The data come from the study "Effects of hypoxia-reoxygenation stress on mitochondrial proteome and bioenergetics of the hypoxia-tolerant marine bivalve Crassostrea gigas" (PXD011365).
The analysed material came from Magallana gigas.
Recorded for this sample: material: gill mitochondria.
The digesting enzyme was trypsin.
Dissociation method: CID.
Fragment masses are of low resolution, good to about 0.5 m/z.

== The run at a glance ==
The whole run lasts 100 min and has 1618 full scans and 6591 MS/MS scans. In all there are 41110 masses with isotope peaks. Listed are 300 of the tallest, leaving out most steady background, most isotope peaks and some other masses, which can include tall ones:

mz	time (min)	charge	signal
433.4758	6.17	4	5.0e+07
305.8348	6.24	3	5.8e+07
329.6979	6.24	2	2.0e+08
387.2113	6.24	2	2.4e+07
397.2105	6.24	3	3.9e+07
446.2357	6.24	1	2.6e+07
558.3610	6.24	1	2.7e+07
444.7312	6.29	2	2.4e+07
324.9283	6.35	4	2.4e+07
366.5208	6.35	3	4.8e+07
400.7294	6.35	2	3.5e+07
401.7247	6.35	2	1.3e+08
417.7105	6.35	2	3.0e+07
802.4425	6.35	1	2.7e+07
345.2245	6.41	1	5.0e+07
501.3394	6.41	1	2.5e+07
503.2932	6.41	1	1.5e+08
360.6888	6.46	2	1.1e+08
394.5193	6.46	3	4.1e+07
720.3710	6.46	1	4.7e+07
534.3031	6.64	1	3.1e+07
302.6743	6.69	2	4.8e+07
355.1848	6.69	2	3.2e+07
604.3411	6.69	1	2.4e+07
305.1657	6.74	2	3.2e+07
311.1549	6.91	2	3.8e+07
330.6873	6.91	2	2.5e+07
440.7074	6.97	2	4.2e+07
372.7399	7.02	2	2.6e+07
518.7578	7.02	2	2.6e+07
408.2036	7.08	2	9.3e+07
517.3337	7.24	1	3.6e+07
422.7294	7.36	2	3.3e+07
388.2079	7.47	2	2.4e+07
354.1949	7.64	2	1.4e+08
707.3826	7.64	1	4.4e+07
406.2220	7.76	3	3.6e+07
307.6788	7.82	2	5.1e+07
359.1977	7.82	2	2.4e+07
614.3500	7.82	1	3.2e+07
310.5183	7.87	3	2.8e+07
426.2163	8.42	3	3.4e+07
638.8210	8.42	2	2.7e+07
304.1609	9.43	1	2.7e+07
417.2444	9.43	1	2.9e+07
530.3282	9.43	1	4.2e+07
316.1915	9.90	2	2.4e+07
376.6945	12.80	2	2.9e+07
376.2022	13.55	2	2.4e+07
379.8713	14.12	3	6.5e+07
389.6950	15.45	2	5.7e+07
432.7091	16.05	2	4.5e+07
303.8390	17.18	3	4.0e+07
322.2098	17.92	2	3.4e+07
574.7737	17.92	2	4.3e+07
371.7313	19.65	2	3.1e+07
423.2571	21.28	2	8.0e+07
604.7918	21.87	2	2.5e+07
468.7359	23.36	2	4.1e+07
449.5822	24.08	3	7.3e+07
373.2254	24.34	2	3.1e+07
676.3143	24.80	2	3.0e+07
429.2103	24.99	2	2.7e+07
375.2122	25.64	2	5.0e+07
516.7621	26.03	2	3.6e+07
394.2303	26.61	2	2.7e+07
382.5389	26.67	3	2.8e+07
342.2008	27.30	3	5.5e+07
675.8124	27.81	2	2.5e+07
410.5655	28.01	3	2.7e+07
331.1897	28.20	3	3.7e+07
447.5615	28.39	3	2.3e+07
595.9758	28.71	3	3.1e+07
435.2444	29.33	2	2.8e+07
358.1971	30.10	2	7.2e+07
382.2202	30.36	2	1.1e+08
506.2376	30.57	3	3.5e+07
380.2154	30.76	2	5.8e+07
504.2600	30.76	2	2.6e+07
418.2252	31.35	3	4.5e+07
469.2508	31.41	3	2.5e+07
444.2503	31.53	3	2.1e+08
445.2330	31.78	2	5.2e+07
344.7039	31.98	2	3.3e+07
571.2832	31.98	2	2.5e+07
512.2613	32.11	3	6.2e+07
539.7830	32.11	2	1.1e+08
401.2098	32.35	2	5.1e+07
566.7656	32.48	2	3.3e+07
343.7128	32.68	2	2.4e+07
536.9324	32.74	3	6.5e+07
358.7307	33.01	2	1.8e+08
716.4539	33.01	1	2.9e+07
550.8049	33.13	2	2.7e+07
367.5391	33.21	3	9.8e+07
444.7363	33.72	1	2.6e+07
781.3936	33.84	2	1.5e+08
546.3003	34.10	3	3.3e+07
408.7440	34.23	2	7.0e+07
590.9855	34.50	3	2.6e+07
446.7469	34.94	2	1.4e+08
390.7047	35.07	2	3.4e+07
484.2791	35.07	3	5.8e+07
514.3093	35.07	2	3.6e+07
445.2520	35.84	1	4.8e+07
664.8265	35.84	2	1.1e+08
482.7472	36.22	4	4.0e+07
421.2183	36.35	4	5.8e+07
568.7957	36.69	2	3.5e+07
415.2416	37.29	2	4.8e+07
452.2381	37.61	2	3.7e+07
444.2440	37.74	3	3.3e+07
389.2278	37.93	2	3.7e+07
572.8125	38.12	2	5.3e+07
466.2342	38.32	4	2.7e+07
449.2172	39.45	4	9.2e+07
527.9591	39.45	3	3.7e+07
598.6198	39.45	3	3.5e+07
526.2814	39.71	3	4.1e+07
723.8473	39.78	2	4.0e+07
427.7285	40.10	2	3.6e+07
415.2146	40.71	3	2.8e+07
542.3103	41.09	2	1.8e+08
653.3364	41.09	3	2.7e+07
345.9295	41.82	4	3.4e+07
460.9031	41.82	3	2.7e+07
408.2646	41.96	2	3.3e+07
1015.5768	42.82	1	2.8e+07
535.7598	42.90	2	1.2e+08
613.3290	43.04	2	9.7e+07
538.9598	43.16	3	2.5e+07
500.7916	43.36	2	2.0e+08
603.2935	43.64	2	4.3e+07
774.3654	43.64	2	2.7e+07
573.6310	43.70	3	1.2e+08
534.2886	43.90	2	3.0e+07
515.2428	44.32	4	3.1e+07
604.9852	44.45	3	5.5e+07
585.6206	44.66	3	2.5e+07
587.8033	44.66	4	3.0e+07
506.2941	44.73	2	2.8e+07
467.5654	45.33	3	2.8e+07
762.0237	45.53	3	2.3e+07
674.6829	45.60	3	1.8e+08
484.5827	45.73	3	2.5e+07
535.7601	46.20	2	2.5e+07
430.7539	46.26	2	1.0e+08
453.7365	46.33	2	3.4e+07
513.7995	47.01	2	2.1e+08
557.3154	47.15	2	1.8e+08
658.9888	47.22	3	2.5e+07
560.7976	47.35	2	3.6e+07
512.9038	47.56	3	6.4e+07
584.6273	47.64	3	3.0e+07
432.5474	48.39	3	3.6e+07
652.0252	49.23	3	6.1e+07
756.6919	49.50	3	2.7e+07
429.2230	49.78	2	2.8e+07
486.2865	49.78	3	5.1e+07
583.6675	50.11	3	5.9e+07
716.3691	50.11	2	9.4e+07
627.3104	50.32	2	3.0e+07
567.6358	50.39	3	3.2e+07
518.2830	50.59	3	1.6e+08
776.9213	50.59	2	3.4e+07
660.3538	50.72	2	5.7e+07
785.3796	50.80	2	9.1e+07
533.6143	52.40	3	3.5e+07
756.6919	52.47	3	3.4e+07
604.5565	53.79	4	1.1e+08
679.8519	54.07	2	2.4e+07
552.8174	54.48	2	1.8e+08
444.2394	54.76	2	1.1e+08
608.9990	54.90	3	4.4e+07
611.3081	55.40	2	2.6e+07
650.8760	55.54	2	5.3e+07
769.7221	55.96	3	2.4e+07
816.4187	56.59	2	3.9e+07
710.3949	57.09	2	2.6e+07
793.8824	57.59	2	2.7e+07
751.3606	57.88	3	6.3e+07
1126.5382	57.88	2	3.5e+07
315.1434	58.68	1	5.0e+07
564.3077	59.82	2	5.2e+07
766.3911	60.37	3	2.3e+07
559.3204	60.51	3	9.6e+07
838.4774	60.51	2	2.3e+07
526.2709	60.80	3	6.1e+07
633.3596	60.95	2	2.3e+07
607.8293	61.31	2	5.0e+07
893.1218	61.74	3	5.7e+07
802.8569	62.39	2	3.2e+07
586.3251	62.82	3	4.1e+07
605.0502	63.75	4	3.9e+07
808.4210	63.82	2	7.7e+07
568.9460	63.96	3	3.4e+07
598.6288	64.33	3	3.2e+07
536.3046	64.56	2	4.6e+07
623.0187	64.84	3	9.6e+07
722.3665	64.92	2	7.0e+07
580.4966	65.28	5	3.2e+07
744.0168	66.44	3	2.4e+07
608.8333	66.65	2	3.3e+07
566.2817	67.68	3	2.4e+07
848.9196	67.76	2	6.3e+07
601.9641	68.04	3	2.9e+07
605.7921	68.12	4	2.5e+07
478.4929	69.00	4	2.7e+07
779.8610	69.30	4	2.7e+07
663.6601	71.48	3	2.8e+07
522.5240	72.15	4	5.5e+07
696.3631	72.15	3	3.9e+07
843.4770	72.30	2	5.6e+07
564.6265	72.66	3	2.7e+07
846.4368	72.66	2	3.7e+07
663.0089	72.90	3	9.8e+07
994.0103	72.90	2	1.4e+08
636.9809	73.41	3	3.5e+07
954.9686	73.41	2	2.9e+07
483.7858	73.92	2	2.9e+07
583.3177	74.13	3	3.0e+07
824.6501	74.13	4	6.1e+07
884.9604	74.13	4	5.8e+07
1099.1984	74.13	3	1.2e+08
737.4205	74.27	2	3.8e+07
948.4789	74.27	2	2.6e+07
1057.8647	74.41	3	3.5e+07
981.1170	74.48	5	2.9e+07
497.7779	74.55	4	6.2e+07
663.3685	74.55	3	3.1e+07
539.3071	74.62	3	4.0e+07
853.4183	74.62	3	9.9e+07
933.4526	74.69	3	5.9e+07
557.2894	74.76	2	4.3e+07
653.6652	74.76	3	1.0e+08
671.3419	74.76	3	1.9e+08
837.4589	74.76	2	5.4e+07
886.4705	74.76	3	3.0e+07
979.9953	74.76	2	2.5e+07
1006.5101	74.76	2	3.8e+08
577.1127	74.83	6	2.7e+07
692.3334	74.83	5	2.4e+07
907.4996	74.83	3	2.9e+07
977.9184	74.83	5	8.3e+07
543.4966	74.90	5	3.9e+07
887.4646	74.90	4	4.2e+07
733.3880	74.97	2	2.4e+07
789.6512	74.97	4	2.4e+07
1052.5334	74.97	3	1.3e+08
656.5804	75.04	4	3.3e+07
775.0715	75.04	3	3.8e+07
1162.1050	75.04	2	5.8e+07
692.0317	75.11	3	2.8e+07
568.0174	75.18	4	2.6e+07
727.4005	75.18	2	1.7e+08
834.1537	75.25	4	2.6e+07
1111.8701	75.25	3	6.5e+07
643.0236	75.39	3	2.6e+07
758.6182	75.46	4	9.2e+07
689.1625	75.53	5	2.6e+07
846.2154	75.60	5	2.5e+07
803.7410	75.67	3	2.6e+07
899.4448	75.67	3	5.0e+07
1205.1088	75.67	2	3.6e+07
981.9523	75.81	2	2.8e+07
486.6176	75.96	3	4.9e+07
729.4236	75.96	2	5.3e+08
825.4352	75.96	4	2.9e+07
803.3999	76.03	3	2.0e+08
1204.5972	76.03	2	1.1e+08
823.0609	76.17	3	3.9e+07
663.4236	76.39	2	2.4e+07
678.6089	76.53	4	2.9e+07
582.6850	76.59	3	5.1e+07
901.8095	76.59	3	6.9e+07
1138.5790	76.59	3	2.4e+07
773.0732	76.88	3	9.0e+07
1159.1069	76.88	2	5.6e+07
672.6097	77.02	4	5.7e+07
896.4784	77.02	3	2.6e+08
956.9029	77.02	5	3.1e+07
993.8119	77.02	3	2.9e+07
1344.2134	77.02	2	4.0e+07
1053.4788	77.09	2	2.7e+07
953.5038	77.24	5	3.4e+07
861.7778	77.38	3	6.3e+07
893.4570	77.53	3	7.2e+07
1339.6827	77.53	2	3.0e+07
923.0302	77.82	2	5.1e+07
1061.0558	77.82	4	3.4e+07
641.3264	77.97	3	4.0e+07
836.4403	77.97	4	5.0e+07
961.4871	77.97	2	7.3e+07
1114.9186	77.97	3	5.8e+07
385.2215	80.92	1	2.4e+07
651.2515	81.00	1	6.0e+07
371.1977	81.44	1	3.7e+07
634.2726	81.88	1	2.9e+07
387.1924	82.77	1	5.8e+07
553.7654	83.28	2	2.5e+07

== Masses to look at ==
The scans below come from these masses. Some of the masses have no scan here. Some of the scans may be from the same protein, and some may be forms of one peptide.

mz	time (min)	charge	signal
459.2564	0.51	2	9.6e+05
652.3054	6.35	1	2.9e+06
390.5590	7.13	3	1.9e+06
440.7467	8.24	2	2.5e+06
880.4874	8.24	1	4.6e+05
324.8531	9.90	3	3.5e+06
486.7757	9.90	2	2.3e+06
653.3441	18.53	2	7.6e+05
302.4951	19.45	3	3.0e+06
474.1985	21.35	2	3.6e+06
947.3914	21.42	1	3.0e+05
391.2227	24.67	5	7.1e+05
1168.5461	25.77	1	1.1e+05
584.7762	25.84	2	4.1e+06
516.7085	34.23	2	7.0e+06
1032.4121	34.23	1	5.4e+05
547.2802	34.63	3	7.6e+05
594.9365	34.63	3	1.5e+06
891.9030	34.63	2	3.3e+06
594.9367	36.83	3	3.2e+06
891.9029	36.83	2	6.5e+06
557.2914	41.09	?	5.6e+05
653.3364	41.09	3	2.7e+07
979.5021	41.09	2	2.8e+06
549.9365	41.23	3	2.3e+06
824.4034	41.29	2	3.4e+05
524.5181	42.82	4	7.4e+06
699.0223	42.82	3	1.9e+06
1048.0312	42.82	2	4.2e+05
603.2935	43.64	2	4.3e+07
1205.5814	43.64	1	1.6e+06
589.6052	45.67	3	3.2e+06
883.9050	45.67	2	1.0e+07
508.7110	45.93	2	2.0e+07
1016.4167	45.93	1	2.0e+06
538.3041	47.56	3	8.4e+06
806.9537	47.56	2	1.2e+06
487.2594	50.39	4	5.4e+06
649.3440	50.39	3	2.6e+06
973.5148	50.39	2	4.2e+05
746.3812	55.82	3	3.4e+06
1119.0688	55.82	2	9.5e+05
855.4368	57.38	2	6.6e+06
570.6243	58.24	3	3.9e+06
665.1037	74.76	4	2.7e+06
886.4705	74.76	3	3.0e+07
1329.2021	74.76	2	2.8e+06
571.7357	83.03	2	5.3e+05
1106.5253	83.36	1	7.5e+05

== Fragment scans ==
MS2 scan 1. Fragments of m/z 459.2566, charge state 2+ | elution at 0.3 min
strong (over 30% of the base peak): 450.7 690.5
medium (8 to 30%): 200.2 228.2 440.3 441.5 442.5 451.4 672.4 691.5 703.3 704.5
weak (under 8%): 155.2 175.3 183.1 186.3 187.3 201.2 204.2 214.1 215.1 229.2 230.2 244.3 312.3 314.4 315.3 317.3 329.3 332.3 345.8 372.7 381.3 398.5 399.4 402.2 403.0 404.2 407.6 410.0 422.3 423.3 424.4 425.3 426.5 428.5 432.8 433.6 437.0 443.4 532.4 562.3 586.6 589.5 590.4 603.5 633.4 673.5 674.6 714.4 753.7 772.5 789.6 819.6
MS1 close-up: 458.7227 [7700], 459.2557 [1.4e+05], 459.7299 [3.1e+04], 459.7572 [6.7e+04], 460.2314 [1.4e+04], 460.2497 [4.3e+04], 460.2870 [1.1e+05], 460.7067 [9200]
Annotated peaks:
mz,ion
450.7,p-18^2
690.5,y(6)
200.2,a(2)
691.5,y(6)+i
228.2,b(2)
672.4,y(6)-18
440.3,b(4)-17
589.5,y(5)
332.3,y(3)
186.3,y(2)-18
315.3,y(3)-17
204.2,y(2)
714.4,b(6)
590.4,y(5)+i
Interpretation: NITKEQGK (0.99)
Source protein: methylmalonate-semialdehyde dehydrogenase (CoA acylating) (CGI_10016140, K1R252, Magallana gigas)

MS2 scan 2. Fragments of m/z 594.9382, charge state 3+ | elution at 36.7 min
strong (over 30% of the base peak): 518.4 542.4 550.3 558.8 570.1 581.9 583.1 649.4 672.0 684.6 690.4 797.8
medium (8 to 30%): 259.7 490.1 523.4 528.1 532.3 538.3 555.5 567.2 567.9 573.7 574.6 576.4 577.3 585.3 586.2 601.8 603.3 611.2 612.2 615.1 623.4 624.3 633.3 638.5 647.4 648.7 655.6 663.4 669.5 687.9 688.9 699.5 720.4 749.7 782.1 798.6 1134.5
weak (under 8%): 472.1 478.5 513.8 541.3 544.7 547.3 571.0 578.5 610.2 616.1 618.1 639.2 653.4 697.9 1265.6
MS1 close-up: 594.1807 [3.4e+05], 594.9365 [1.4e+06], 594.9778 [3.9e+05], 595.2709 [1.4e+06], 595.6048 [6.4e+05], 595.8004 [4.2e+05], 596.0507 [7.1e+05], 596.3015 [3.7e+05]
Annotated peaks:
mz,ion
518.4,y(4)
690.4,b(7)
649.4,y(5)
558.8,b(12)-18^2
585.3,b(6)-18
567.9,b(12)^2
532.3,b(11)^2
633.3,b(13)^2
782.1,y(15)-18^2
1134.5,b(12)
624.3,b(13)-18^2
638.5,y(12)-18^2
603.3,b(6)
647.4,y(12)^2
720.4,y(6)
259.7,y(4)^2
490.1,b(5)
523.4,b(11)-18^2
697.9,y(13)^2
1265.6,b(13)
547.3,y(10)^2
Interpretation: SDDATLSGSQTAMPVM(ox)R (0.90)
Source protein: methylmalonate-semialdehyde dehydrogenase (CoA acylating) (CGI_10016140, K1R252, Magallana gigas)

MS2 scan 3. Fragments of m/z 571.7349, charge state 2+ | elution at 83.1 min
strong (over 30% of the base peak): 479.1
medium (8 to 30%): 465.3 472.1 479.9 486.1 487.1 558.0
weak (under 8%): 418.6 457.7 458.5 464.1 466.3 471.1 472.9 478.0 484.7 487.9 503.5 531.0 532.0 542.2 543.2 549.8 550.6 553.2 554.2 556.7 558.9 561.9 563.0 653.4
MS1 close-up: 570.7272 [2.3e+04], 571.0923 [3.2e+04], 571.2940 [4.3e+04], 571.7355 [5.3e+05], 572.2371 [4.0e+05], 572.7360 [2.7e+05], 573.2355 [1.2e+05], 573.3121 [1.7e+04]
Annotated peaks: nothing assigned
Interpretation: none found

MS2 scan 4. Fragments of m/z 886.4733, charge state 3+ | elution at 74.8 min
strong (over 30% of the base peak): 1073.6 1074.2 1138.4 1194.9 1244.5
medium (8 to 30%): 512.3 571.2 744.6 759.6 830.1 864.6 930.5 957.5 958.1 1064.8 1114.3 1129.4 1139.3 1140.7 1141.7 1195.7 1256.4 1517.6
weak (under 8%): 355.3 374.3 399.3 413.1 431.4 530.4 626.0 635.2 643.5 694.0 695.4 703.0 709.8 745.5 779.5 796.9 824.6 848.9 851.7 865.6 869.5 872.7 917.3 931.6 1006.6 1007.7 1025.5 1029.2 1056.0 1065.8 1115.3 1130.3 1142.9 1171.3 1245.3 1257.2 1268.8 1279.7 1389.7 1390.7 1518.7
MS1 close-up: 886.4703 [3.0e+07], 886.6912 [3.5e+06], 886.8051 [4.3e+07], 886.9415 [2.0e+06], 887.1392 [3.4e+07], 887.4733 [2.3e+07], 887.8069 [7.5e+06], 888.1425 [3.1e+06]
Annotated peaks:
mz,ion
1073.6,y(19)^2
1194.9,y(21)^2
1138.4,y(20)^2
1244.5,y(22)^2
759.6,b(13)^2
1129.4,y(20)-18^2 or y(20)-17^2
1140.7,y(11)
830.1,y(22)^3
864.6,b(15)^2
930.5,y(9)
571.2,y(11)^2
744.6,y(8)
1114.3,b(19)^2
1141.7,y(11)+i
1256.4,b(23)^2
1064.8,b(18)^2 or y(19)-18^2
957.5,b(16)^2
1517.6,b(13)
512.3,b(5)
431.4,y(5)
530.4,y(6)
931.6,y(9)+i
1518.7,b(13)+i
745.5,y(8)+i
695.4,b(12)^2
917.3,y(16)^2
1389.7,b(12)
643.5,y(7)
1171.3,b(21)^2
1268.8,y(12)
1390.7,b(12)+i
355.3,a(4)
1279.7,y(23)^2
374.3,y(4)
Interpretation: VAVIEPSETHYYQPLWTLVGGGIK (0.99)
Source protein: Sulfide:quinone oxidoreductase, mitochondrial (A0A8W8NM90, Magallana gigas)

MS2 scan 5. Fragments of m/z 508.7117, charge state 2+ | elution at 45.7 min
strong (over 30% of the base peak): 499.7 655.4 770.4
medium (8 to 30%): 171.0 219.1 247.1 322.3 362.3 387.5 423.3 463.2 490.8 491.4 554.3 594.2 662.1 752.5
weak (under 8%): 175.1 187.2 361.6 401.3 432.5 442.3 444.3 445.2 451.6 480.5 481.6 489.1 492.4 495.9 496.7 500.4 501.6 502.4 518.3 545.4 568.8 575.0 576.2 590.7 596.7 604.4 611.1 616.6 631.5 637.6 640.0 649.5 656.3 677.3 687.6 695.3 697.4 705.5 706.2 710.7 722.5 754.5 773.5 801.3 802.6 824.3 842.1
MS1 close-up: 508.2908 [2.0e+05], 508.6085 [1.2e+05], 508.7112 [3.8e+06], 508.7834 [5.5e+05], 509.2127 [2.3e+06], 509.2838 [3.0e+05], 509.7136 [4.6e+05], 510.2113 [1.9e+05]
Annotated peaks:
mz,ion
499.7,p-18^2
770.4,y(6)
655.4,y(5)
423.3,y(3)
219.1,a(2)
554.3,y(4)
247.1,b(2)
463.2,b(4)
362.3,b(3)
322.3,y(2)
752.5,y(6)-18
594.2,b(5)
695.3,b(6)
576.2,b(5)-18
445.2,b(4)-18
824.3,b(7)-18
175.1,y(1)
677.3,b(6)-18
656.3,y(5)+i
Interpretation: DMDTMTFR (0.99)
Source protein: methylmalonate-semialdehyde dehydrogenase (CoA acylating) (CGI_10016140, K1R252, Magallana gigas)

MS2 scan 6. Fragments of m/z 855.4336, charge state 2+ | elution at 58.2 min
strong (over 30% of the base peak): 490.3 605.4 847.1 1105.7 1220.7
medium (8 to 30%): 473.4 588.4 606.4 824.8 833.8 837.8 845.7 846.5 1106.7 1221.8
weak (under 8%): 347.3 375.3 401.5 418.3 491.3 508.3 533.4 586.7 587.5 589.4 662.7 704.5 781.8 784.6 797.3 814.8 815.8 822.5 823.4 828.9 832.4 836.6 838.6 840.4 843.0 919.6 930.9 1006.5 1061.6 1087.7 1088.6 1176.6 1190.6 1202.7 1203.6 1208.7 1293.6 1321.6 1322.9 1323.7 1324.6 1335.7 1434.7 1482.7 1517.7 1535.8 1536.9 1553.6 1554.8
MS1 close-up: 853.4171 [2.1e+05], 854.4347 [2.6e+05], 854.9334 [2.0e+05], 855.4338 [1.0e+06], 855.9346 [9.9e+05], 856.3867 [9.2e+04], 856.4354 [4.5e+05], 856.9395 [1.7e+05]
Annotated peaks:
mz,ion
1105.7,y(9)
605.4,b(5)
1220.7,y(10)
490.3,b(4)
1106.7,y(9)+i
1221.8,y(10)+i
846.5,p-18^2
588.4,b(5)-17
606.4,b(5)+i
473.4,b(4)-17
491.3,b(4)+i
1321.6,b(11)
1202.7,y(10)-18
1434.7,b(12)
1087.7,y(9)-18
832.4,y(7)
375.3,b(3)
1006.5,b(8)
1335.7,y(11)
919.6,y(8)
1482.7,y(12)
704.5,y(6)
1190.6,b(10)-18
1208.7,b(10)
347.3,a(3)
589.4,b(5)-17+i
Interpretation: RAFDDWSQTTILTR (0.99)
Source protein: methylmalonate-semialdehyde dehydrogenase (CoA acylating) (CGI_10016140, K1R252, Magallana gigas)

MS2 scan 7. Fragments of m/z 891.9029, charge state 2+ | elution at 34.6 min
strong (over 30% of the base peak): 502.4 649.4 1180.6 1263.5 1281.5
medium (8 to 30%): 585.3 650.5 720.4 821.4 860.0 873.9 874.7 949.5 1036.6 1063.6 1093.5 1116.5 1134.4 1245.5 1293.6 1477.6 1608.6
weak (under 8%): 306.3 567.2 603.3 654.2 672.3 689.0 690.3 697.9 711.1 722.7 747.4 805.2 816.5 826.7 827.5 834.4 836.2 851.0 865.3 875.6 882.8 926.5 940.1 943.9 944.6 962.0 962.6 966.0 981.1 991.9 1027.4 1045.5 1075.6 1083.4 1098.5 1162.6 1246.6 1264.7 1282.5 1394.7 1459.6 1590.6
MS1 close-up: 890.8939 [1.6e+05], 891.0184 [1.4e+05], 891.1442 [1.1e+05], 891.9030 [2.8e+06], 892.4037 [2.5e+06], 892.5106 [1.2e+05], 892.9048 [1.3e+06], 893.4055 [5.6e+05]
The same neutral mass as scan 2, at another charge, but 2 min earlier. A modification may sit on another residue here, which would move the fragments between the two sites. The peaks in common include scan 2's b(6), b(7), b(12), y(5), y(6) and y(13)^2.
Annotated peaks:
mz,ion
502.4,y(4)
1281.5,b(13)
1263.5,b(13)-18
1180.6,y(11)
649.4,y(5)
1093.5,y(10)
821.4,y(7)
720.4,y(6)
1116.5,b(12)-18
1134.4,b(12)
1608.6,b(16)
949.5,y(8)
585.3,b(6)-18
1036.6,y(9)
1477.6,b(15)
1293.6,y(12)
650.5,y(5)+i
1063.6,b(11)
672.3,b(7)-18
1162.6,y(11)-18
1459.6,b(15)-18
1045.5,b(11)-18
603.3,b(6)
944.6,b(10)-18
816.5,b(9)-18
690.3,b(7)
306.3,y(2)
1075.6,y(10)-18
834.4,b(9)
1394.7,y(13)
1282.5,b(13)+i
747.4,b(8)
697.9,y(13)^2
Interpretation: SDDATLSGSQTAM(ox)PVMR (0.99)
Source protein: methylmalonate-semialdehyde dehydrogenase (CoA acylating) (CGI_10016140, K1R252, Magallana gigas)

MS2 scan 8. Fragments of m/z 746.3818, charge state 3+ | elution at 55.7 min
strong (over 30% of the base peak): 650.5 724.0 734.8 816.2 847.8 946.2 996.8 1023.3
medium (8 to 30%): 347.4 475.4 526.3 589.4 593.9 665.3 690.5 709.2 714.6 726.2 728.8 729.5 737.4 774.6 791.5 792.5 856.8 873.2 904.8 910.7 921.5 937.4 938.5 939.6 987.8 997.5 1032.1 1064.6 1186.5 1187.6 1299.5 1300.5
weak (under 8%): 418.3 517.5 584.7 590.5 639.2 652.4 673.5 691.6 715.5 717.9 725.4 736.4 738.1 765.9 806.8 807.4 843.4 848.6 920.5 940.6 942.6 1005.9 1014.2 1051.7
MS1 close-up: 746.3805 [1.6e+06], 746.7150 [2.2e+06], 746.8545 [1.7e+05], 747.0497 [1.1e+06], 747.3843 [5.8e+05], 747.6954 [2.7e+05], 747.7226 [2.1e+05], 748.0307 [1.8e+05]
Annotated peaks:
mz,ion
946.2,b(19)^2
1023.3,b(21)-18^2
816.2,b(16)-18^2
996.8,b(20)^2
724.0,b(14)^2
650.5,b(13)^2
938.5,y(9)
589.4,y(6)
347.4,y(3)
526.3,b(5)
690.5,y(7)
774.6,b(15)^2
475.4,y(5)
856.8,y(17)^2
791.5,y(8)
1032.1,b(21)^2
910.7,b(18)^2
987.8,b(20)-18^2
873.2,b(17)-18^2
939.6,y(9)+i
792.5,y(8)+i
921.5,y(9)-17
593.9,b(12)^2
920.5,y(9)-18
1005.9,y(20)^2
590.5,y(6)+i
418.3,y(4)
1051.7,y(10)
691.6,y(7)+i
843.4,b(8)
Interpretation: LINANPYGNGTAIFTTNGATAR (0.99)
Source protein: methylmalonate-semialdehyde dehydrogenase (CoA acylating) (CGI_10016140, K1R252, Magallana gigas)

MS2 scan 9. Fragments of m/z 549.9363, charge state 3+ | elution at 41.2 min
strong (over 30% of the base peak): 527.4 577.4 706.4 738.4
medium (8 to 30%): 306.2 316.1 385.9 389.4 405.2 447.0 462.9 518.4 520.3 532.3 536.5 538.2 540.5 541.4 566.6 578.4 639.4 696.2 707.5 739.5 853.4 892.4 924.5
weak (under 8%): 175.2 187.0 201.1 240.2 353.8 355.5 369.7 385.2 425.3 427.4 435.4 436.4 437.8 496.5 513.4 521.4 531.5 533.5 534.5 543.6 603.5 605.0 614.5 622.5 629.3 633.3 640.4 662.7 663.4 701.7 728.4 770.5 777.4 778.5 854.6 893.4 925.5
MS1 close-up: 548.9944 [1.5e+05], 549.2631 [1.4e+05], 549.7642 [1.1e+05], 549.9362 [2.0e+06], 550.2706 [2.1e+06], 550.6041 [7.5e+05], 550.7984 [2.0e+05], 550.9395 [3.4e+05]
Annotated peaks:
mz,ion
577.4,y(5)
738.4,b(7)-18
527.4,b(10)-18^2
706.4,y(6)
462.9,b(9)-18^2
639.4,b(6)-18
578.4,y(5)+i
520.3,y(4)
707.5,y(6)+i
696.2,y(13)^2
306.2,y(2)
892.4,y(8)
405.2,y(3)
447.0,y(8)^2
739.5,b(7)-18+i
536.5,b(10)^2
389.4,y(7)^2
425.3,b(4)-18
496.5,y(9)^2
777.4,y(7)
240.2,b(2)-18
175.2,y(1)
521.4,y(4)+i
893.4,y(8)+i
622.5,b(12)^2
603.5,y(11)^2
778.5,y(7)+i
Interpretation: EQGKTLVDAEGDVMR (0.99)
Source protein: methylmalonate-semialdehyde dehydrogenase (CoA acylating) (CGI_10016140, K1R252, Magallana gigas)

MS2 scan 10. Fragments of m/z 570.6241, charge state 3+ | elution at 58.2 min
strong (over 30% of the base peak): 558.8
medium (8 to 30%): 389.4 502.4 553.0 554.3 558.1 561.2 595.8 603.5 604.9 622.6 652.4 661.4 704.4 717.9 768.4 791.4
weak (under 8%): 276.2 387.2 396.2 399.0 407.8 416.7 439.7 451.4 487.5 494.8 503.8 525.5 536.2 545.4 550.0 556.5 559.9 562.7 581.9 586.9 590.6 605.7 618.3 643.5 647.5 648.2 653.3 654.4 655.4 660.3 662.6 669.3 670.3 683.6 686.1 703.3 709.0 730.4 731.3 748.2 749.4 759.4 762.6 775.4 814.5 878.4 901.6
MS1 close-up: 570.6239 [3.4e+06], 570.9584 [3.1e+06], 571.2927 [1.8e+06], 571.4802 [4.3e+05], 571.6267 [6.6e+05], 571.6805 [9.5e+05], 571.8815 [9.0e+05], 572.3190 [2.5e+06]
Annotated peaks:
mz,ion
652.4,b(11)-18^2
389.4,y(3)
554.3,b(9)^2
661.4,b(11)^2
717.9,b(12)^2
502.4,y(4)
595.8,b(10)-18^2
603.5,y(5)
604.9,b(10)^2
704.4,y(6)
791.4,b(6)
768.4,b(13)^2 or y(13)-18^2
276.2,y(2)
503.8,b(8)^2
878.4,b(7)
439.7,b(7)^2
416.7,y(7)^2
Interpretation: RAFDDWSQTTILTR (0.99)
Source protein: methylmalonate-semialdehyde dehydrogenase (CoA acylating) (CGI_10016140, K1R252, Magallana gigas)

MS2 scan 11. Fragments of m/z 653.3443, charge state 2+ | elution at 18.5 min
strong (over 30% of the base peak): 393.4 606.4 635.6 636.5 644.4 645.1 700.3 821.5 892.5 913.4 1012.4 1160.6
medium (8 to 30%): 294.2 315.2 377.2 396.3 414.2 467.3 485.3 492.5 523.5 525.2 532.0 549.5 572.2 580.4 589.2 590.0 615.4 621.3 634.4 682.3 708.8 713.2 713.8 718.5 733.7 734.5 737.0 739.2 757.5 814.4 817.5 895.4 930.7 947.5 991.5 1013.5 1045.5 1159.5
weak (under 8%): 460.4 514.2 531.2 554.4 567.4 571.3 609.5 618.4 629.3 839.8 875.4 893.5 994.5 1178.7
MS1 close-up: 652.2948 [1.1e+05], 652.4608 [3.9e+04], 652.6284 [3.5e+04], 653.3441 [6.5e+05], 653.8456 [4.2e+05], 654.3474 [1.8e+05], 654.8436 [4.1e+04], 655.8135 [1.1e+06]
Annotated peaks:
mz,ion
644.4,p-18^2
892.5,y(9)
821.5,y(8)
913.4,b(11)
1012.4,b(12)
393.4,y(3)
606.4,y(6)
700.3,b(8)
1159.5,b(13)
549.5,y(5)
294.2,y(2)
414.2,b(5)
572.2,b(7)
991.5,y(10)
467.3,b(6)-18
492.5,y(4)
895.4,b(11)-18
757.5,b(9)
315.2,b(4)
682.3,b(8)-18
1013.5,b(12)+i
485.3,b(6)
814.4,b(10)
1045.5,y(11)-17
396.3,b(5)-18
532.0,y(11)^2
554.4,b(7)-18
893.5,y(9)+i
994.5,b(12)-18
531.2,y(5)-18
875.4,y(9)-17
567.4,y(12)^2
Interpretation: TAAAVASQGGVVM(ox)K (0.99)
Source protein: Sulfide:quinone oxidoreductase, mitochondrial (A0A8W8NM90, Magallana gigas)

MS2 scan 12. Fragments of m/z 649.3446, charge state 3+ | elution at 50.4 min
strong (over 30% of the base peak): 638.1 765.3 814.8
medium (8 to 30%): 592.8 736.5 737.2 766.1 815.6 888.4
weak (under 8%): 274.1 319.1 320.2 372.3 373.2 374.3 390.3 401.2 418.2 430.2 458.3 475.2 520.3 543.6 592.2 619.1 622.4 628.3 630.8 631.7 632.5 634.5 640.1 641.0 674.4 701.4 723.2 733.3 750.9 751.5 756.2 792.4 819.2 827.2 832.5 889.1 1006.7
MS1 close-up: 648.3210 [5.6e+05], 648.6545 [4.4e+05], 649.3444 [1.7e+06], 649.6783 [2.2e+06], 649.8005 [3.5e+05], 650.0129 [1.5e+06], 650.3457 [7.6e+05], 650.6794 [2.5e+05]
Annotated peaks:
mz,ion
765.3,y(13)^2
814.8,y(14)^2
888.4,y(15)^2
736.5,y(12)^2
319.1,b(3)
641.0,b(12)-18^2
418.2,b(4)
827.2,b(15)^2
458.3,b(5)-17
628.3,y(10)-18^2
401.2,b(4)-17
Interpretation: GNFVGPTILHYVKPEM(ox)K (0.90)
Source protein: methylmalonate-semialdehyde dehydrogenase (CoA acylating) (CGI_10016140, K1R252, Magallana gigas)

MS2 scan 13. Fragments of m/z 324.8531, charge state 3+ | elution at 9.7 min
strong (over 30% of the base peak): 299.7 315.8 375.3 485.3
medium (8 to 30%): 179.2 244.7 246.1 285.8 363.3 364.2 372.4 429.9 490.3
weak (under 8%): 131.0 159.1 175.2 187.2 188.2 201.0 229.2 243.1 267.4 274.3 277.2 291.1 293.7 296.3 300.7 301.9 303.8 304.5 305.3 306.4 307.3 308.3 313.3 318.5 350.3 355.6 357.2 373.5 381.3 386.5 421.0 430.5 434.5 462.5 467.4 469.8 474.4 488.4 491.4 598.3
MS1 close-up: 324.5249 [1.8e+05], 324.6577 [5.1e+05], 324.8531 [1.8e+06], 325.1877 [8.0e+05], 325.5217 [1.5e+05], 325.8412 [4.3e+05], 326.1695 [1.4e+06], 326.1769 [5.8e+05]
Annotated peaks:
mz,ion
375.3,y(3)
485.3,b(4)
299.7,b(5)^2
246.1,y(2)
364.2,b(6)^2
429.9,y(7)^2
372.4,b(3)
244.7,y(4)^2
229.2,y(2)-17
598.3,b(5)
488.4,y(4)
373.5,b(3)+i
175.2,y(1)
Interpretation: NKEILEAR (0.50); alternatively NKEIIEAR (0.50)
The sequence fits with Ile and with Leu.
Source protein: Uncharacterized protein (A0A8W8MDQ0, Magallana gigas)

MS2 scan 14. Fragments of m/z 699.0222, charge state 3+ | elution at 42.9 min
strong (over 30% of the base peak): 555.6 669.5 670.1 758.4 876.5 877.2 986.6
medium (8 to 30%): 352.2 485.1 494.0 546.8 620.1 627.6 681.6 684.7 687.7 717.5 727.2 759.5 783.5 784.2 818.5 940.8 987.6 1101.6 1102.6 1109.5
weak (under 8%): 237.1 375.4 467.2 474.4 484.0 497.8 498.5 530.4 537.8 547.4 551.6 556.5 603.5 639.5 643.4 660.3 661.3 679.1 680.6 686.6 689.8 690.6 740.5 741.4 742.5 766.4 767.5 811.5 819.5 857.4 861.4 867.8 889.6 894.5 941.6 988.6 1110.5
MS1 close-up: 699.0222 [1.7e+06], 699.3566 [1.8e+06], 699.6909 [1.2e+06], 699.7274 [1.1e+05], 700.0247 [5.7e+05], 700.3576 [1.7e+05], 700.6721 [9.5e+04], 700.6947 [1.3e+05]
Annotated peaks:
mz,ion
669.5,y(12)^2
986.6,y(9)
555.6,b(9)^2
758.4,b(6)
876.5,y(15)^2
987.6,y(9)+i
494.0,y(9)^2
1101.6,y(10)
940.8,y(16)^2
627.6,y(16)^3
727.2,y(13)^2
759.5,b(6)+i
620.1,y(11)^2
1109.5,b(9)
783.5,y(14)^2
485.1,y(13)^3 or y(9)-18^2
818.5,y(7)
717.5,y(6)
1102.6,y(10)+i
530.4,b(4)
643.4,b(5)
689.8,b(12)^2
741.4,b(6)-17
474.4,y(4)
497.8,b(8)^2
1110.5,b(9)+i
740.5,b(6)-18
819.5,y(7)+i
857.4,b(7)
811.5,b(14)^2
639.5,b(11)^2
551.6,y(10)^2
889.6,y(8)
375.4,y(3)
603.5,y(5)
Interpretation: TNKWIDVHDPATNEVVTR (0.99)
Source protein: methylmalonate-semialdehyde dehydrogenase (CoA acylating) (CGI_10016140, K1R252, Magallana gigas)

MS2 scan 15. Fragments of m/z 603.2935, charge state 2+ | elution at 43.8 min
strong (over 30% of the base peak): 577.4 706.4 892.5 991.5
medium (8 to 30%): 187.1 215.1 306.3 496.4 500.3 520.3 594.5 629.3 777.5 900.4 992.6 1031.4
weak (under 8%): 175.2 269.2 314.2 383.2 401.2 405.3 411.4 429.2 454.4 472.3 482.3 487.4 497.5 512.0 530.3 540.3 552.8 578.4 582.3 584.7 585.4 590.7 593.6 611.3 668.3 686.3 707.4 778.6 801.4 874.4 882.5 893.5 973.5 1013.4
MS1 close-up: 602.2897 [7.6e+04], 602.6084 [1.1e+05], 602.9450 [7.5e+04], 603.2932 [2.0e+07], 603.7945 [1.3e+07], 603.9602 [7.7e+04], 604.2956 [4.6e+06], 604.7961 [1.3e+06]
Compared with scan 9, the neutral mass is about 442.21 Da lighter. The peaks in common include that scan's y(2), y(3), y(4), y(5), y(6), y(7), y(8) and y(9)^2.
Annotated peaks:
mz,ion
991.5,y(9)
892.5,y(8)
577.4,y(5)
706.4,y(6)
777.5,y(7)
496.4,y(9)^2
215.1,b(2)
187.1,a(2)
629.3,b(6)
594.5,p-18^2
500.3,b(5)
306.3,y(2)
992.6,y(9)+i
900.4,b(9)
520.3,y(4)
1031.4,b(10)
314.2,b(3)
405.3,y(3)
429.2,b(4)
611.3,b(6)-18
482.3,b(5)-18
893.5,y(8)+i
801.4,b(8)
401.2,a(4)
686.3,b(7)
578.4,y(5)+i
707.4,y(6)+i
973.5,y(9)-18
882.5,b(9)-18
778.6,y(7)+i
1013.4,b(10)-18
874.4,y(8)-18
175.2,y(1)
668.3,b(7)-18
Interpretation: TLVDAEGDVMR (0.99)
Source protein: methylmalonate-semialdehyde dehydrogenase (CoA acylating) (CGI_10016140, K1R252, Magallana gigas)

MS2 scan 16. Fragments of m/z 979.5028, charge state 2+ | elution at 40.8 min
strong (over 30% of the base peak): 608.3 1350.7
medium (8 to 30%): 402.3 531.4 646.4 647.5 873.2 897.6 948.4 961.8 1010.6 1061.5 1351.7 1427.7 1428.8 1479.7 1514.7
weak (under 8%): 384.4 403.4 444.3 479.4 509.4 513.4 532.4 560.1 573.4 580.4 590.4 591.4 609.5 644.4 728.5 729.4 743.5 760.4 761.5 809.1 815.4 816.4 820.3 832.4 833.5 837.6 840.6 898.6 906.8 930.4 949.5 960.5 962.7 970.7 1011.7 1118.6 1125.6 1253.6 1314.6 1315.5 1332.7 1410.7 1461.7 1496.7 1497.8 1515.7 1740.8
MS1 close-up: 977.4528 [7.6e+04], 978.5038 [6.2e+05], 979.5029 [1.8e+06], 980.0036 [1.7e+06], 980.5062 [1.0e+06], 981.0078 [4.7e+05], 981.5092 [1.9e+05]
Annotated peaks:
mz,ion
1350.7,y(14)
608.3,b(6)
1010.6,y(10)
948.4,b(10)
1351.7,y(14)+i
1427.7,b(15)
531.4,y(5)
897.6,y(9)
1061.5,b(11)
1428.8,b(15)+i
873.2,y(18)^2
1514.7,b(16)
1479.7,y(15)
591.4,b(6)-17
1314.6,b(14)
444.3,y(4)
1125.6,y(11)
1496.7,b(16)-18
1118.6,b(12)
479.4,b(5)
833.5,b(9)
1011.7,y(10)+i
949.5,b(10)+i
580.4,a(6)
840.6,y(8)
815.4,b(9)-18
1461.7,y(15)-18
644.4,y(6)
1515.7,b(16)+i
970.7,p-18^2
590.4,b(6)-18
1740.8,b(18)
743.5,y(7)
809.1,y(16)^2
930.4,b(10)-18
1332.7,y(14)-18
837.6,y(17)^2
609.5,b(6)+i
1253.6,y(13)
898.6,y(9)+i
1315.5,b(14)+i
532.4,y(5)+i
1410.7,b(15)-17
Interpretation: VNAGHEPGADLGPVISPEAK (0.99)
Source protein: methylmalonate-semialdehyde dehydrogenase (CoA acylating) (CGI_10016140, K1R252, Magallana gigas)

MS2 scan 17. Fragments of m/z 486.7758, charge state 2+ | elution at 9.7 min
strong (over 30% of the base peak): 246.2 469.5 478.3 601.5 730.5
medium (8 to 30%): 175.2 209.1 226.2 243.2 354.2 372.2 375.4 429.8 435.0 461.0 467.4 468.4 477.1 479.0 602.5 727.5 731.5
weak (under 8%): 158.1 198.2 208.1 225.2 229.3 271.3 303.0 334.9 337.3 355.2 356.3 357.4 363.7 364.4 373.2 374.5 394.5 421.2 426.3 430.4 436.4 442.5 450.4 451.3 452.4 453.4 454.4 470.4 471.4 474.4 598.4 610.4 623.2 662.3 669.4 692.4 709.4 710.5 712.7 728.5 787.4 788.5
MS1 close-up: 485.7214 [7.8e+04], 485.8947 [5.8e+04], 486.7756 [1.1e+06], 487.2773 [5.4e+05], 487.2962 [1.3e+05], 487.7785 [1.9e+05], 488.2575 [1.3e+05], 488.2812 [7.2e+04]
Annotated peaks:
mz,ion
730.5,y(6)
601.5,y(5)
246.2,y(2)
372.2,b(3)
468.4,b(4)-17
727.5,b(6)
731.5,y(6)+i
243.2,b(2)
226.2,b(2)-17
467.4,b(4)-18
354.2,b(3)-18
602.5,y(5)+i
375.4,y(3)
429.8,y(7)^2
175.2,y(1)
598.4,b(5)
225.2,b(2)-18
728.5,b(6)+i
229.3,y(2)-17
709.4,b(6)-18
373.2,b(3)+i
158.1,y(1)-17
Interpretation: NKEILEAR (0.50); alternatively NKEIIEAR (0.50)
The sequence fits with Ile and with Leu.
Source protein: Uncharacterized protein (A0A8W8MDQ0, Magallana gigas)

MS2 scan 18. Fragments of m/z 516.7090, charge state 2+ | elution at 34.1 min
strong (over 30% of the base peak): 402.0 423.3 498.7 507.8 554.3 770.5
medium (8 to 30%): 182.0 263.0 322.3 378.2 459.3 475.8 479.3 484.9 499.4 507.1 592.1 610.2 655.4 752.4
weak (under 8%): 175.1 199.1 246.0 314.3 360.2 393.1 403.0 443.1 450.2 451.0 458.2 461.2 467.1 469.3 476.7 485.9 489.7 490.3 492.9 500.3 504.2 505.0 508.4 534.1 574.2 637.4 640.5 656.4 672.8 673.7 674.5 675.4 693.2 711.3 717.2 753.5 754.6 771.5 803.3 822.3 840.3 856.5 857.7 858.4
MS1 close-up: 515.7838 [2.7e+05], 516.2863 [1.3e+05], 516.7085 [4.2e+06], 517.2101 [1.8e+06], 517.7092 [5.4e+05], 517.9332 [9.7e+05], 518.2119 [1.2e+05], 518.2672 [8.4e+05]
Compared with scan 5, the neutral mass is about 15.99 Da heavier. Shared peaks include scan 5's y(1), y(2), y(3), y(4), y(5) and y(6). Shifted by that mass: that scan's b(2) to 263.0, b(3) to 378.2, b(4) to 479.3, b(5) to 610.2, b(6) to 711.3.
Annotated peaks:
mz,ion
770.5,y(6)
507.8,p-18^2
423.3,y(3)
554.3,y(4)
655.4,y(5)
263.0,b(2)
322.3,y(2)
479.3,b(4)
378.2,b(3)
610.2,b(5)
459.3,y(7)^2
752.4,y(6)-18
175.1,y(1)
461.2,b(4)-18
711.3,b(6)
693.2,b(6)-18
840.3,b(7)-18
771.5,y(6)+i
858.4,b(7)
656.4,y(5)+i
360.2,b(3)-18
637.4,y(5)-18
Interpretation: DM(ox)DTMTFR (0.99)
Source protein: methylmalonate-semialdehyde dehydrogenase (CoA acylating) (CGI_10016140, K1R252, Magallana gigas)

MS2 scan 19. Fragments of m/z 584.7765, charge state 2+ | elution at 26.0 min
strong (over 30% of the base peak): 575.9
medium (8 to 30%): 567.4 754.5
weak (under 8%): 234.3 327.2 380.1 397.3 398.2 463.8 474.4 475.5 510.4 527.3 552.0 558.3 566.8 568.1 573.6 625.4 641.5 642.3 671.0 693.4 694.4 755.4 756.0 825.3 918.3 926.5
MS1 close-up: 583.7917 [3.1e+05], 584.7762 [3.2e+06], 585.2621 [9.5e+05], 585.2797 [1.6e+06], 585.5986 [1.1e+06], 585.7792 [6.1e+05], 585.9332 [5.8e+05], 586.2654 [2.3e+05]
Annotated peaks:
mz,ion
575.9,p-18^2
754.5,y(6)
625.4,y(5)
510.4,y(4)
825.3,y(7)
926.5,y(8)
918.3,b(8)-17
527.3,b(5)-17
380.1,y(3)-17
234.3,y(2)
327.2,b(3)-17
Interpretation: QNTAEDLYSK (0.99)
Source protein: Rab GDP dissociation inhibitor (CGI_10028701, K1S151, Magallana gigas)

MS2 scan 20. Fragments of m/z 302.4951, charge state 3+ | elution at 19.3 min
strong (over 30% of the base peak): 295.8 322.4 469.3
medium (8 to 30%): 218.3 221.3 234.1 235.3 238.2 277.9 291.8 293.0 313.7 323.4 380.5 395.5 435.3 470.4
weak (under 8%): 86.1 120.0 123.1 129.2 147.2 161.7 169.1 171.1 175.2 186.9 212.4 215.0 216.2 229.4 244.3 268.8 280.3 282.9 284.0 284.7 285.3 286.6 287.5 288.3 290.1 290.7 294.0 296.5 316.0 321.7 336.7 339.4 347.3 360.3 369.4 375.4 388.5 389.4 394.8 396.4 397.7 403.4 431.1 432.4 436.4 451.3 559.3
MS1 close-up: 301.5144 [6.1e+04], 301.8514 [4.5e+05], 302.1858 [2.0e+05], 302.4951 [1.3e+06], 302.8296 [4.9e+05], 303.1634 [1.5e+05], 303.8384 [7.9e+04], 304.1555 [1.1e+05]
Annotated peaks:
mz,ion
322.4,y(2)
295.8,p-18^3
469.3,b(4)
291.8,y(4)^2 or b(5)^2
435.3,y(3)
470.4,b(4)+i
436.4,y(3)+i
175.2,y(1)
Interpretation: SFSFLFR selected as M+2 (0.40); alternatively other (0.60)
Source protein: Failed axon connections-like protein (CGI_10004516, K1QNX0, Magallana gigas), if the peptide is right

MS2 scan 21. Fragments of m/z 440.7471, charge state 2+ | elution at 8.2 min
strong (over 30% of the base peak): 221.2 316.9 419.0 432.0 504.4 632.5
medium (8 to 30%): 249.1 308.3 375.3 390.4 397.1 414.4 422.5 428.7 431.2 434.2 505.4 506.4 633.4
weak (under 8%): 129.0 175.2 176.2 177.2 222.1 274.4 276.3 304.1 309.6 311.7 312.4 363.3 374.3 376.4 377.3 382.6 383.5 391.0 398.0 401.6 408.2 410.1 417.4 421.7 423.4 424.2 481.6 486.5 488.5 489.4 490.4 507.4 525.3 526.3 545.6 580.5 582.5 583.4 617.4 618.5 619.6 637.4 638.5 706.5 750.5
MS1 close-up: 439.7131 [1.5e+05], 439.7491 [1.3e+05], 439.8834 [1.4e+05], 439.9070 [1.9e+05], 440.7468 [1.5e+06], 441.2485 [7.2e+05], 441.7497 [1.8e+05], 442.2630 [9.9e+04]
Annotated peaks:
mz,ion
632.5,y(5)
504.4,y(4)
316.9,y(5)^2
221.2,a(2)
432.0,p-18^2
633.4,y(5)+i
375.3,y(3)
390.4,y(6)^2
505.4,y(4)+i
249.1,b(2)
506.4,b(4)
175.2,y(1)
507.4,b(4)+i
377.3,b(3)
706.5,b(6)
376.4,y(3)+i
489.4,b(4)-17
274.4,y(2)
Interpretation: TFKETVR (0.99)
Source protein: Sulfide:quinone oxidoreductase, mitochondrial (A0A8W8NM90, Magallana gigas)

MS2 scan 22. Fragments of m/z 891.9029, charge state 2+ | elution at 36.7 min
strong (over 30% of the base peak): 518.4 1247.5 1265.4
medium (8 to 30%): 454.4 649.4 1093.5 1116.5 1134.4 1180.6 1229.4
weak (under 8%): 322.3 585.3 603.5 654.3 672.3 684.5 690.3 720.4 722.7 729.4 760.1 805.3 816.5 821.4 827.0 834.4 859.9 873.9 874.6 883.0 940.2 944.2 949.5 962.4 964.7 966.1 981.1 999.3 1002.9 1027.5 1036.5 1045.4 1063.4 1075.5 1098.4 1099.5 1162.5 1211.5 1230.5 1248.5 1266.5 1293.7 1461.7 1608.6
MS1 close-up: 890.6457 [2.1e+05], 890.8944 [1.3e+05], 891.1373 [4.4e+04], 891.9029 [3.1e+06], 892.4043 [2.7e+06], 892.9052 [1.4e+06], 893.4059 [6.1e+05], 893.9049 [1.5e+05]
The same precursor as scan 7, but 2 min later. A modification may sit on another residue here, which would move the fragments between the two sites. The peaks in common include scan 7's y(5), y(6), y(7), y(8), y(9), y(10), y(11) and y(12).
Annotated peaks:
mz,ion
518.4,y(4)
1265.4,b(13)
1247.5,b(13)-18
649.4,y(5)
1134.4,b(12)
1180.6,y(11)
1116.5,b(12)-18
1093.5,y(10)
821.4,y(7)
720.4,y(6)
585.3,b(6)-18
1063.4,b(11)
883.0,p-18^2
1036.5,y(9)
1608.6,b(16)
1293.7,y(12)
949.5,y(8)
1045.4,b(11)-18
672.3,b(7)-18
1461.7,b(15)
962.4,b(10)
1266.5,b(13)+i
834.4,b(9)
690.3,b(7)
1075.5,y(10)-18
322.3,y(2)
Interpretation: SDDATLSGSQTAMPVM(ox)R (0.99)
Source protein: methylmalonate-semialdehyde dehydrogenase (CoA acylating) (CGI_10016140, K1R252, Magallana gigas)

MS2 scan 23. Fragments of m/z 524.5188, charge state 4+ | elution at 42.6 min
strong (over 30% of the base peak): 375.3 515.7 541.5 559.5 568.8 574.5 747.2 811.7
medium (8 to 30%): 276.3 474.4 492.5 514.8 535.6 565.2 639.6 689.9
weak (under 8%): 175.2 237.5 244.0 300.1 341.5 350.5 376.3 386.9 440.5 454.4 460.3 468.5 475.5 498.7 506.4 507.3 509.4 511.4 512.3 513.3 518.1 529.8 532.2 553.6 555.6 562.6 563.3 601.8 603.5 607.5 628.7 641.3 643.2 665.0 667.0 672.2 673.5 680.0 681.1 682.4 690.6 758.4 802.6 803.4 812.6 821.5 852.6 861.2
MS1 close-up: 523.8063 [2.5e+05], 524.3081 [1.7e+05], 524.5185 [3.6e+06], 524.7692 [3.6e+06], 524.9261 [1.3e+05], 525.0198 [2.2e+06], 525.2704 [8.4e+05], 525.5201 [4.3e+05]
The same neutral mass as scan 14, in a different charge state and at about the same time. Shared peaks include scan 14's b(6), b(11)^2, b(12)^2, b(14)^2, y(3), y(4) and y(5).
Annotated peaks:
mz,ion
811.7,b(14)^2
375.3,y(3)
541.5,b(14)^3
574.5,b(15)^3
747.2,b(13)^2
474.4,y(4)
689.9,b(12)^2
639.6,b(11)^2
276.3,y(2)
603.5,y(5)
376.3,y(3)+i
475.5,y(4)+i
758.4,b(6)
175.2,y(1)
Interpretation: TNKWIDVHDPATNEVVTR (0.99)
Source protein: methylmalonate-semialdehyde dehydrogenase (CoA acylating) (CGI_10016140, K1R252, Magallana gigas)

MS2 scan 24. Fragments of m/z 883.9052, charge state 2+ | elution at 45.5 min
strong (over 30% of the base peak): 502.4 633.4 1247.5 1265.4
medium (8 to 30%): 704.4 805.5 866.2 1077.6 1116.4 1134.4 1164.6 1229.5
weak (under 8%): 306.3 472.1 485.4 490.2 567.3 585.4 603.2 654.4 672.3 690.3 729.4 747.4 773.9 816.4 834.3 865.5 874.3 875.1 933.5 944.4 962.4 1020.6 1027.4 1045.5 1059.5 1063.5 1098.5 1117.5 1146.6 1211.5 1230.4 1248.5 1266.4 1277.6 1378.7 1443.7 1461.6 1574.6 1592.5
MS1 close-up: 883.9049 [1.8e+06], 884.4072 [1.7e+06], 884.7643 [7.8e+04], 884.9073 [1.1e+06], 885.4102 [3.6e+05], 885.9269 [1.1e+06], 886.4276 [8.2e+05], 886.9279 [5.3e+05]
Compared with scan 7, this peptide measures about 16.00 Da lighter. Shared peaks include that scan's b(6), b(7), b(8), b(11), b(12), y(2) and y(4). Shifted by that mass: scan 7's b(13) to 1265.4, b(15) to 1461.6, b(16) to 1592.5, y(5) to 633.4, y(6) to 704.4.
Annotated peaks:
mz,ion
502.4,y(4)
1265.4,b(13)
1247.5,b(13)-18
633.4,y(5)
1164.6,y(11)
1134.4,b(12)
1116.4,b(12)-18
1077.6,y(10)
805.5,y(7)
704.4,y(6)
1592.5,b(16)
1277.6,y(12)
933.5,y(8)
1063.5,b(11)
1461.6,b(15)
1020.6,y(9)
585.4,b(6)-18
690.3,b(7)
672.3,b(7)-18
962.4,b(10)
1045.5,b(11)-18
603.2,b(6)
944.4,b(10)-18
306.3,y(2)
1146.6,y(11)-18
485.4,y(4)-17
816.4,b(9)-18
1266.4,b(13)+i
747.4,b(8)
490.2,b(5)
Interpretation: SDDATLSGSQTAMPVMR (0.99)
Source protein: methylmalonate-semialdehyde dehydrogenase (CoA acylating) (CGI_10016140, K1R252, Magallana gigas)

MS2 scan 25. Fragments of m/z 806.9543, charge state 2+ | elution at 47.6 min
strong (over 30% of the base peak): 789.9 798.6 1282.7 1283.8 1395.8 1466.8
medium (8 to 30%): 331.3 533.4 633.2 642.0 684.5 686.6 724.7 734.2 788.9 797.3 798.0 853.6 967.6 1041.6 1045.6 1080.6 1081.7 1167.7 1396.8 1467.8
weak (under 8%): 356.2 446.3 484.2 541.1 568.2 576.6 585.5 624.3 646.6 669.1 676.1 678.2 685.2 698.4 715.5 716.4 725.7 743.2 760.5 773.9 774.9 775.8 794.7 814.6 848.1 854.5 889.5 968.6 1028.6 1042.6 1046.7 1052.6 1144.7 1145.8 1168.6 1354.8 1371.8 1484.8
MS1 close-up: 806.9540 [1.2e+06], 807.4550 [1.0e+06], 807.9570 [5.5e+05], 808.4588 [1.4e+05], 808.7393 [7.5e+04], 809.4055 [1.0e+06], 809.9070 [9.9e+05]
Annotated peaks:
mz,ion
1282.7,b(11)
1283.8,b(11)+i
1395.8,b(12)
1466.8,b(13)
642.0,b(11)^2
1080.6,b(9)
1467.8,b(13)+i
1396.8,b(12)+i
798.0,p-18^2
331.3,y(3)
967.6,b(8)
686.6,y(12)^2
1167.7,b(10)
853.6,b(7)
1081.7,b(9)+i
533.4,y(5)
1045.6,y(9)
760.5,y(7)
1052.6,a(9)
1144.7,y(10)
1168.6,b(10)+i
1371.8,y(12)
968.6,b(8)+i
889.5,y(8)
854.5,b(7)+i
1046.7,y(9)+i
446.3,y(4)
1145.8,y(10)+i
1354.8,y(12)-17
1028.6,y(9)-17
356.2,b(3)
Interpretation: LQNLVRENLSDIAK (0.99)
Source protein: methylmalonate-semialdehyde dehydrogenase (CoA acylating) (CGI_10016140, K1R252, Magallana gigas)

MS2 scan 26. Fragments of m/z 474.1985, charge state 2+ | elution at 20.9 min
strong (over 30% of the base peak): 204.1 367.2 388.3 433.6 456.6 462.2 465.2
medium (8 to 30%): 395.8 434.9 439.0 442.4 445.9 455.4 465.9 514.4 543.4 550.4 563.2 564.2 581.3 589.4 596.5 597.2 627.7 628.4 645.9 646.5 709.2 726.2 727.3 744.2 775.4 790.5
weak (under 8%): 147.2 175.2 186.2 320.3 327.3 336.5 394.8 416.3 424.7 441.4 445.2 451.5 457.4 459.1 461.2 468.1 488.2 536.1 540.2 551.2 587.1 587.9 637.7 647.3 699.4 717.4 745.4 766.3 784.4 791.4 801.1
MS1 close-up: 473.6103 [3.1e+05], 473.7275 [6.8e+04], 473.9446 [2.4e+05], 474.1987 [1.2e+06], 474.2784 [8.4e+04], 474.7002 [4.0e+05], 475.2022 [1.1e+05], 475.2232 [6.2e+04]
Annotated peaks:
mz,ion
465.2,p-18^2
388.3,y(6)^2
204.1,y(2)
367.2,y(3)
727.3,b(6)-17
628.4,y(5)
775.4,y(6)
564.2,b(5)-17
744.2,b(6)
581.3,b(5)
514.4,y(4)
563.2,b(5)-18
445.9,y(7)^2
186.2,y(2)-18
147.2,y(1)
416.3,b(4)-18
784.4,b(7)-17
745.4,b(6)+i
Interpretation: GDM(ox)NFYGK (0.99)
Source protein: methylmalonate-semialdehyde dehydrogenase (CoA acylating) (CGI_10016140, K1R252, Magallana gigas)

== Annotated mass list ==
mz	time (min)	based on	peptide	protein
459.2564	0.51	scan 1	NITKEQGK	methylmalonate-semialdehyde dehydrogenase (CoA acylating) (K1R252)
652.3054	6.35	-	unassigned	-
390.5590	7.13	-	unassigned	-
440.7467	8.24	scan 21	TFKETVR	Sulfide:quinone oxidoreductase, mitochondrial (A0A8W8NM90)
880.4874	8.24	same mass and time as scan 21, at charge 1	TFKETVR	Sulfide:quinone oxidoreductase, mitochondrial (A0A8W8NM90)
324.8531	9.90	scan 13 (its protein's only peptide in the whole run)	NKEILEAR (I or L uncertain)	Uncharacterized protein (A0A8W8MDQ0) (rests on one peptide)
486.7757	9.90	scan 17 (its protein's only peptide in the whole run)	NKEILEAR (I or L uncertain)	Uncharacterized protein (A0A8W8MDQ0) (rests on one peptide)
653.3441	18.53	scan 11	TAAAVASQGGVVM(ox)K	Sulfide:quinone oxidoreductase, mitochondrial (A0A8W8NM90)
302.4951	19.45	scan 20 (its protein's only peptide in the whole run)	SFSFLFR selected as M+2 (only a guess)	Failed axon connections-like protein (K1QNX0), if the peptide is right (rests on one peptide)
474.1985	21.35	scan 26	GDM(ox)NFYGK	methylmalonate-semialdehyde dehydrogenase (CoA acylating) (K1R252)
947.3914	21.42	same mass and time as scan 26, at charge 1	GDM(ox)NFYGK	methylmalonate-semialdehyde dehydrogenase (CoA acylating) (K1R252)
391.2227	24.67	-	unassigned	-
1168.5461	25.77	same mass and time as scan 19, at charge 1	QNTAEDLYSK	Rab GDP dissociation inhibitor (K1S151)
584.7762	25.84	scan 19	QNTAEDLYSK	Rab GDP dissociation inhibitor (K1S151)
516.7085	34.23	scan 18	DM(ox)DTMTFR	methylmalonate-semialdehyde dehydrogenase (CoA acylating) (K1R252)
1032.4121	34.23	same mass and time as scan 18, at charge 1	DM(ox)DTMTFR	methylmalonate-semialdehyde dehydrogenase (CoA acylating) (K1R252)
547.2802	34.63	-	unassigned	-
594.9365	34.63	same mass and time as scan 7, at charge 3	SDDATLSGSQTAM(ox)PVMR	methylmalonate-semialdehyde dehydrogenase (CoA acylating) (K1R252)
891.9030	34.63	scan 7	SDDATLSGSQTAM(ox)PVMR	methylmalonate-semialdehyde dehydrogenase (CoA acylating) (K1R252)
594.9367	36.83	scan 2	SDDATLSGSQTAMPVM(ox)R	methylmalonate-semialdehyde dehydrogenase (CoA acylating) (K1R252)
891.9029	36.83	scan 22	SDDATLSGSQTAMPVM(ox)R	methylmalonate-semialdehyde dehydrogenase (CoA acylating) (K1R252)
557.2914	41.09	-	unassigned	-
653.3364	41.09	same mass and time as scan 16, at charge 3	VNAGHEPGADLGPVISPEAK	methylmalonate-semialdehyde dehydrogenase (CoA acylating) (K1R252)
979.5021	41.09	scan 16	VNAGHEPGADLGPVISPEAK	methylmalonate-semialdehyde dehydrogenase (CoA acylating) (K1R252)
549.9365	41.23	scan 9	EQGKTLVDAEGDVMR	methylmalonate-semialdehyde dehydrogenase (CoA acylating) (K1R252)
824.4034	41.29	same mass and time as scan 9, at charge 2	EQGKTLVDAEGDVMR	methylmalonate-semialdehyde dehydrogenase (CoA acylating) (K1R252)
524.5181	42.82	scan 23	TNKWIDVHDPATNEVVTR	methylmalonate-semialdehyde dehydrogenase (CoA acylating) (K1R252)
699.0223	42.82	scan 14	TNKWIDVHDPATNEVVTR	methylmalonate-semialdehyde dehydrogenase (CoA acylating) (K1R252)
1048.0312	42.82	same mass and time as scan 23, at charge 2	TNKWIDVHDPATNEVVTR	methylmalonate-semialdehyde dehydrogenase (CoA acylating) (K1R252)
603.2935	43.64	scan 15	TLVDAEGDVMR	methylmalonate-semialdehyde dehydrogenase (CoA acylating) (K1R252)
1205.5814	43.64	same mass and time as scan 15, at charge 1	TLVDAEGDVMR	methylmalonate-semialdehyde dehydrogenase (CoA acylating) (K1R252)
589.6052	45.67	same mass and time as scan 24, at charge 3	SDDATLSGSQTAMPVMR	methylmalonate-semialdehyde dehydrogenase (CoA acylating) (K1R252)
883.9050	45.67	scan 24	SDDATLSGSQTAMPVMR	methylmalonate-semialdehyde dehydrogenase (CoA acylating) (K1R252)
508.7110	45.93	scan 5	DMDTMTFR	methylmalonate-semialdehyde dehydrogenase (CoA acylating) (K1R252)
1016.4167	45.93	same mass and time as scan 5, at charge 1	DMDTMTFR	methylmalonate-semialdehyde dehydrogenase (CoA acylating) (K1R252)
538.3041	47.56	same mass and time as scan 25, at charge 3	LQNLVRENLSDIAK	methylmalonate-semialdehyde dehydrogenase (CoA acylating) (K1R252)
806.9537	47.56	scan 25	LQNLVRENLSDIAK	methylmalonate-semialdehyde dehydrogenase (CoA acylating) (K1R252)
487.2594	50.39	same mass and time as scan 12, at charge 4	GNFVGPTILHYVKPEM(ox)K	methylmalonate-semialdehyde dehydrogenase (CoA acylating) (K1R252)
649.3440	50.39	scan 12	GNFVGPTILHYVKPEM(ox)K	methylmalonate-semialdehyde dehydrogenase (CoA acylating) (K1R252)
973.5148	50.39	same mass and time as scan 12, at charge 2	GNFVGPTILHYVKPEM(ox)K	methylmalonate-semialdehyde dehydrogenase (CoA acylating) (K1R252)
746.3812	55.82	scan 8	LINANPYGNGTAIFTTNGATAR	methylmalonate-semialdehyde dehydrogenase (CoA acylating) (K1R252)
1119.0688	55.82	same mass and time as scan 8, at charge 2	LINANPYGNGTAIFTTNGATAR	methylmalonate-semialdehyde dehydrogenase (CoA acylating) (K1R252)
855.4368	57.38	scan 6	RAFDDWSQTTILTR	methylmalonate-semialdehyde dehydrogenase (CoA acylating) (K1R252)
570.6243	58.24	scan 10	RAFDDWSQTTILTR	methylmalonate-semialdehyde dehydrogenase (CoA acylating) (K1R252)
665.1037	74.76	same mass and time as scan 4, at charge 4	VAVIEPSETHYYQPLWTLVGGGIK	Sulfide:quinone oxidoreductase, mitochondrial (A0A8W8NM90)
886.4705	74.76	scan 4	VAVIEPSETHYYQPLWTLVGGGIK	Sulfide:quinone oxidoreductase, mitochondrial (A0A8W8NM90)
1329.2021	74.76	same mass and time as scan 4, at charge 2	VAVIEPSETHYYQPLWTLVGGGIK	Sulfide:quinone oxidoreductase, mitochondrial (A0A8W8NM90)
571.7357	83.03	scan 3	unassigned	-
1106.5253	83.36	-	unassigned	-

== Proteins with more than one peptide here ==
- Scans 1, 2, 5, 6, 7, 8, 9, 10, 12, 14, 15, 16, 18, 22, 23, 24, 25 and 26: 12 peptides of methylmalonate-semialdehyde dehydrogenase (CoA acylating) (CGI_10016140, K1R252, Magallana gigas). These scans cover residues 44-61, 79-92, 99-131, 157-164, 336-355, 387-403, 428-449, 484-491 and 509-525 of its 525 residues.
- Scans 4, 11 and 21: 3 peptides of Sulfide:quinone oxidoreductase, mitochondrial (A0A8W8NM90, Magallana gigas). These scans cover residues 63-93 and 338-351 of its 450 residues.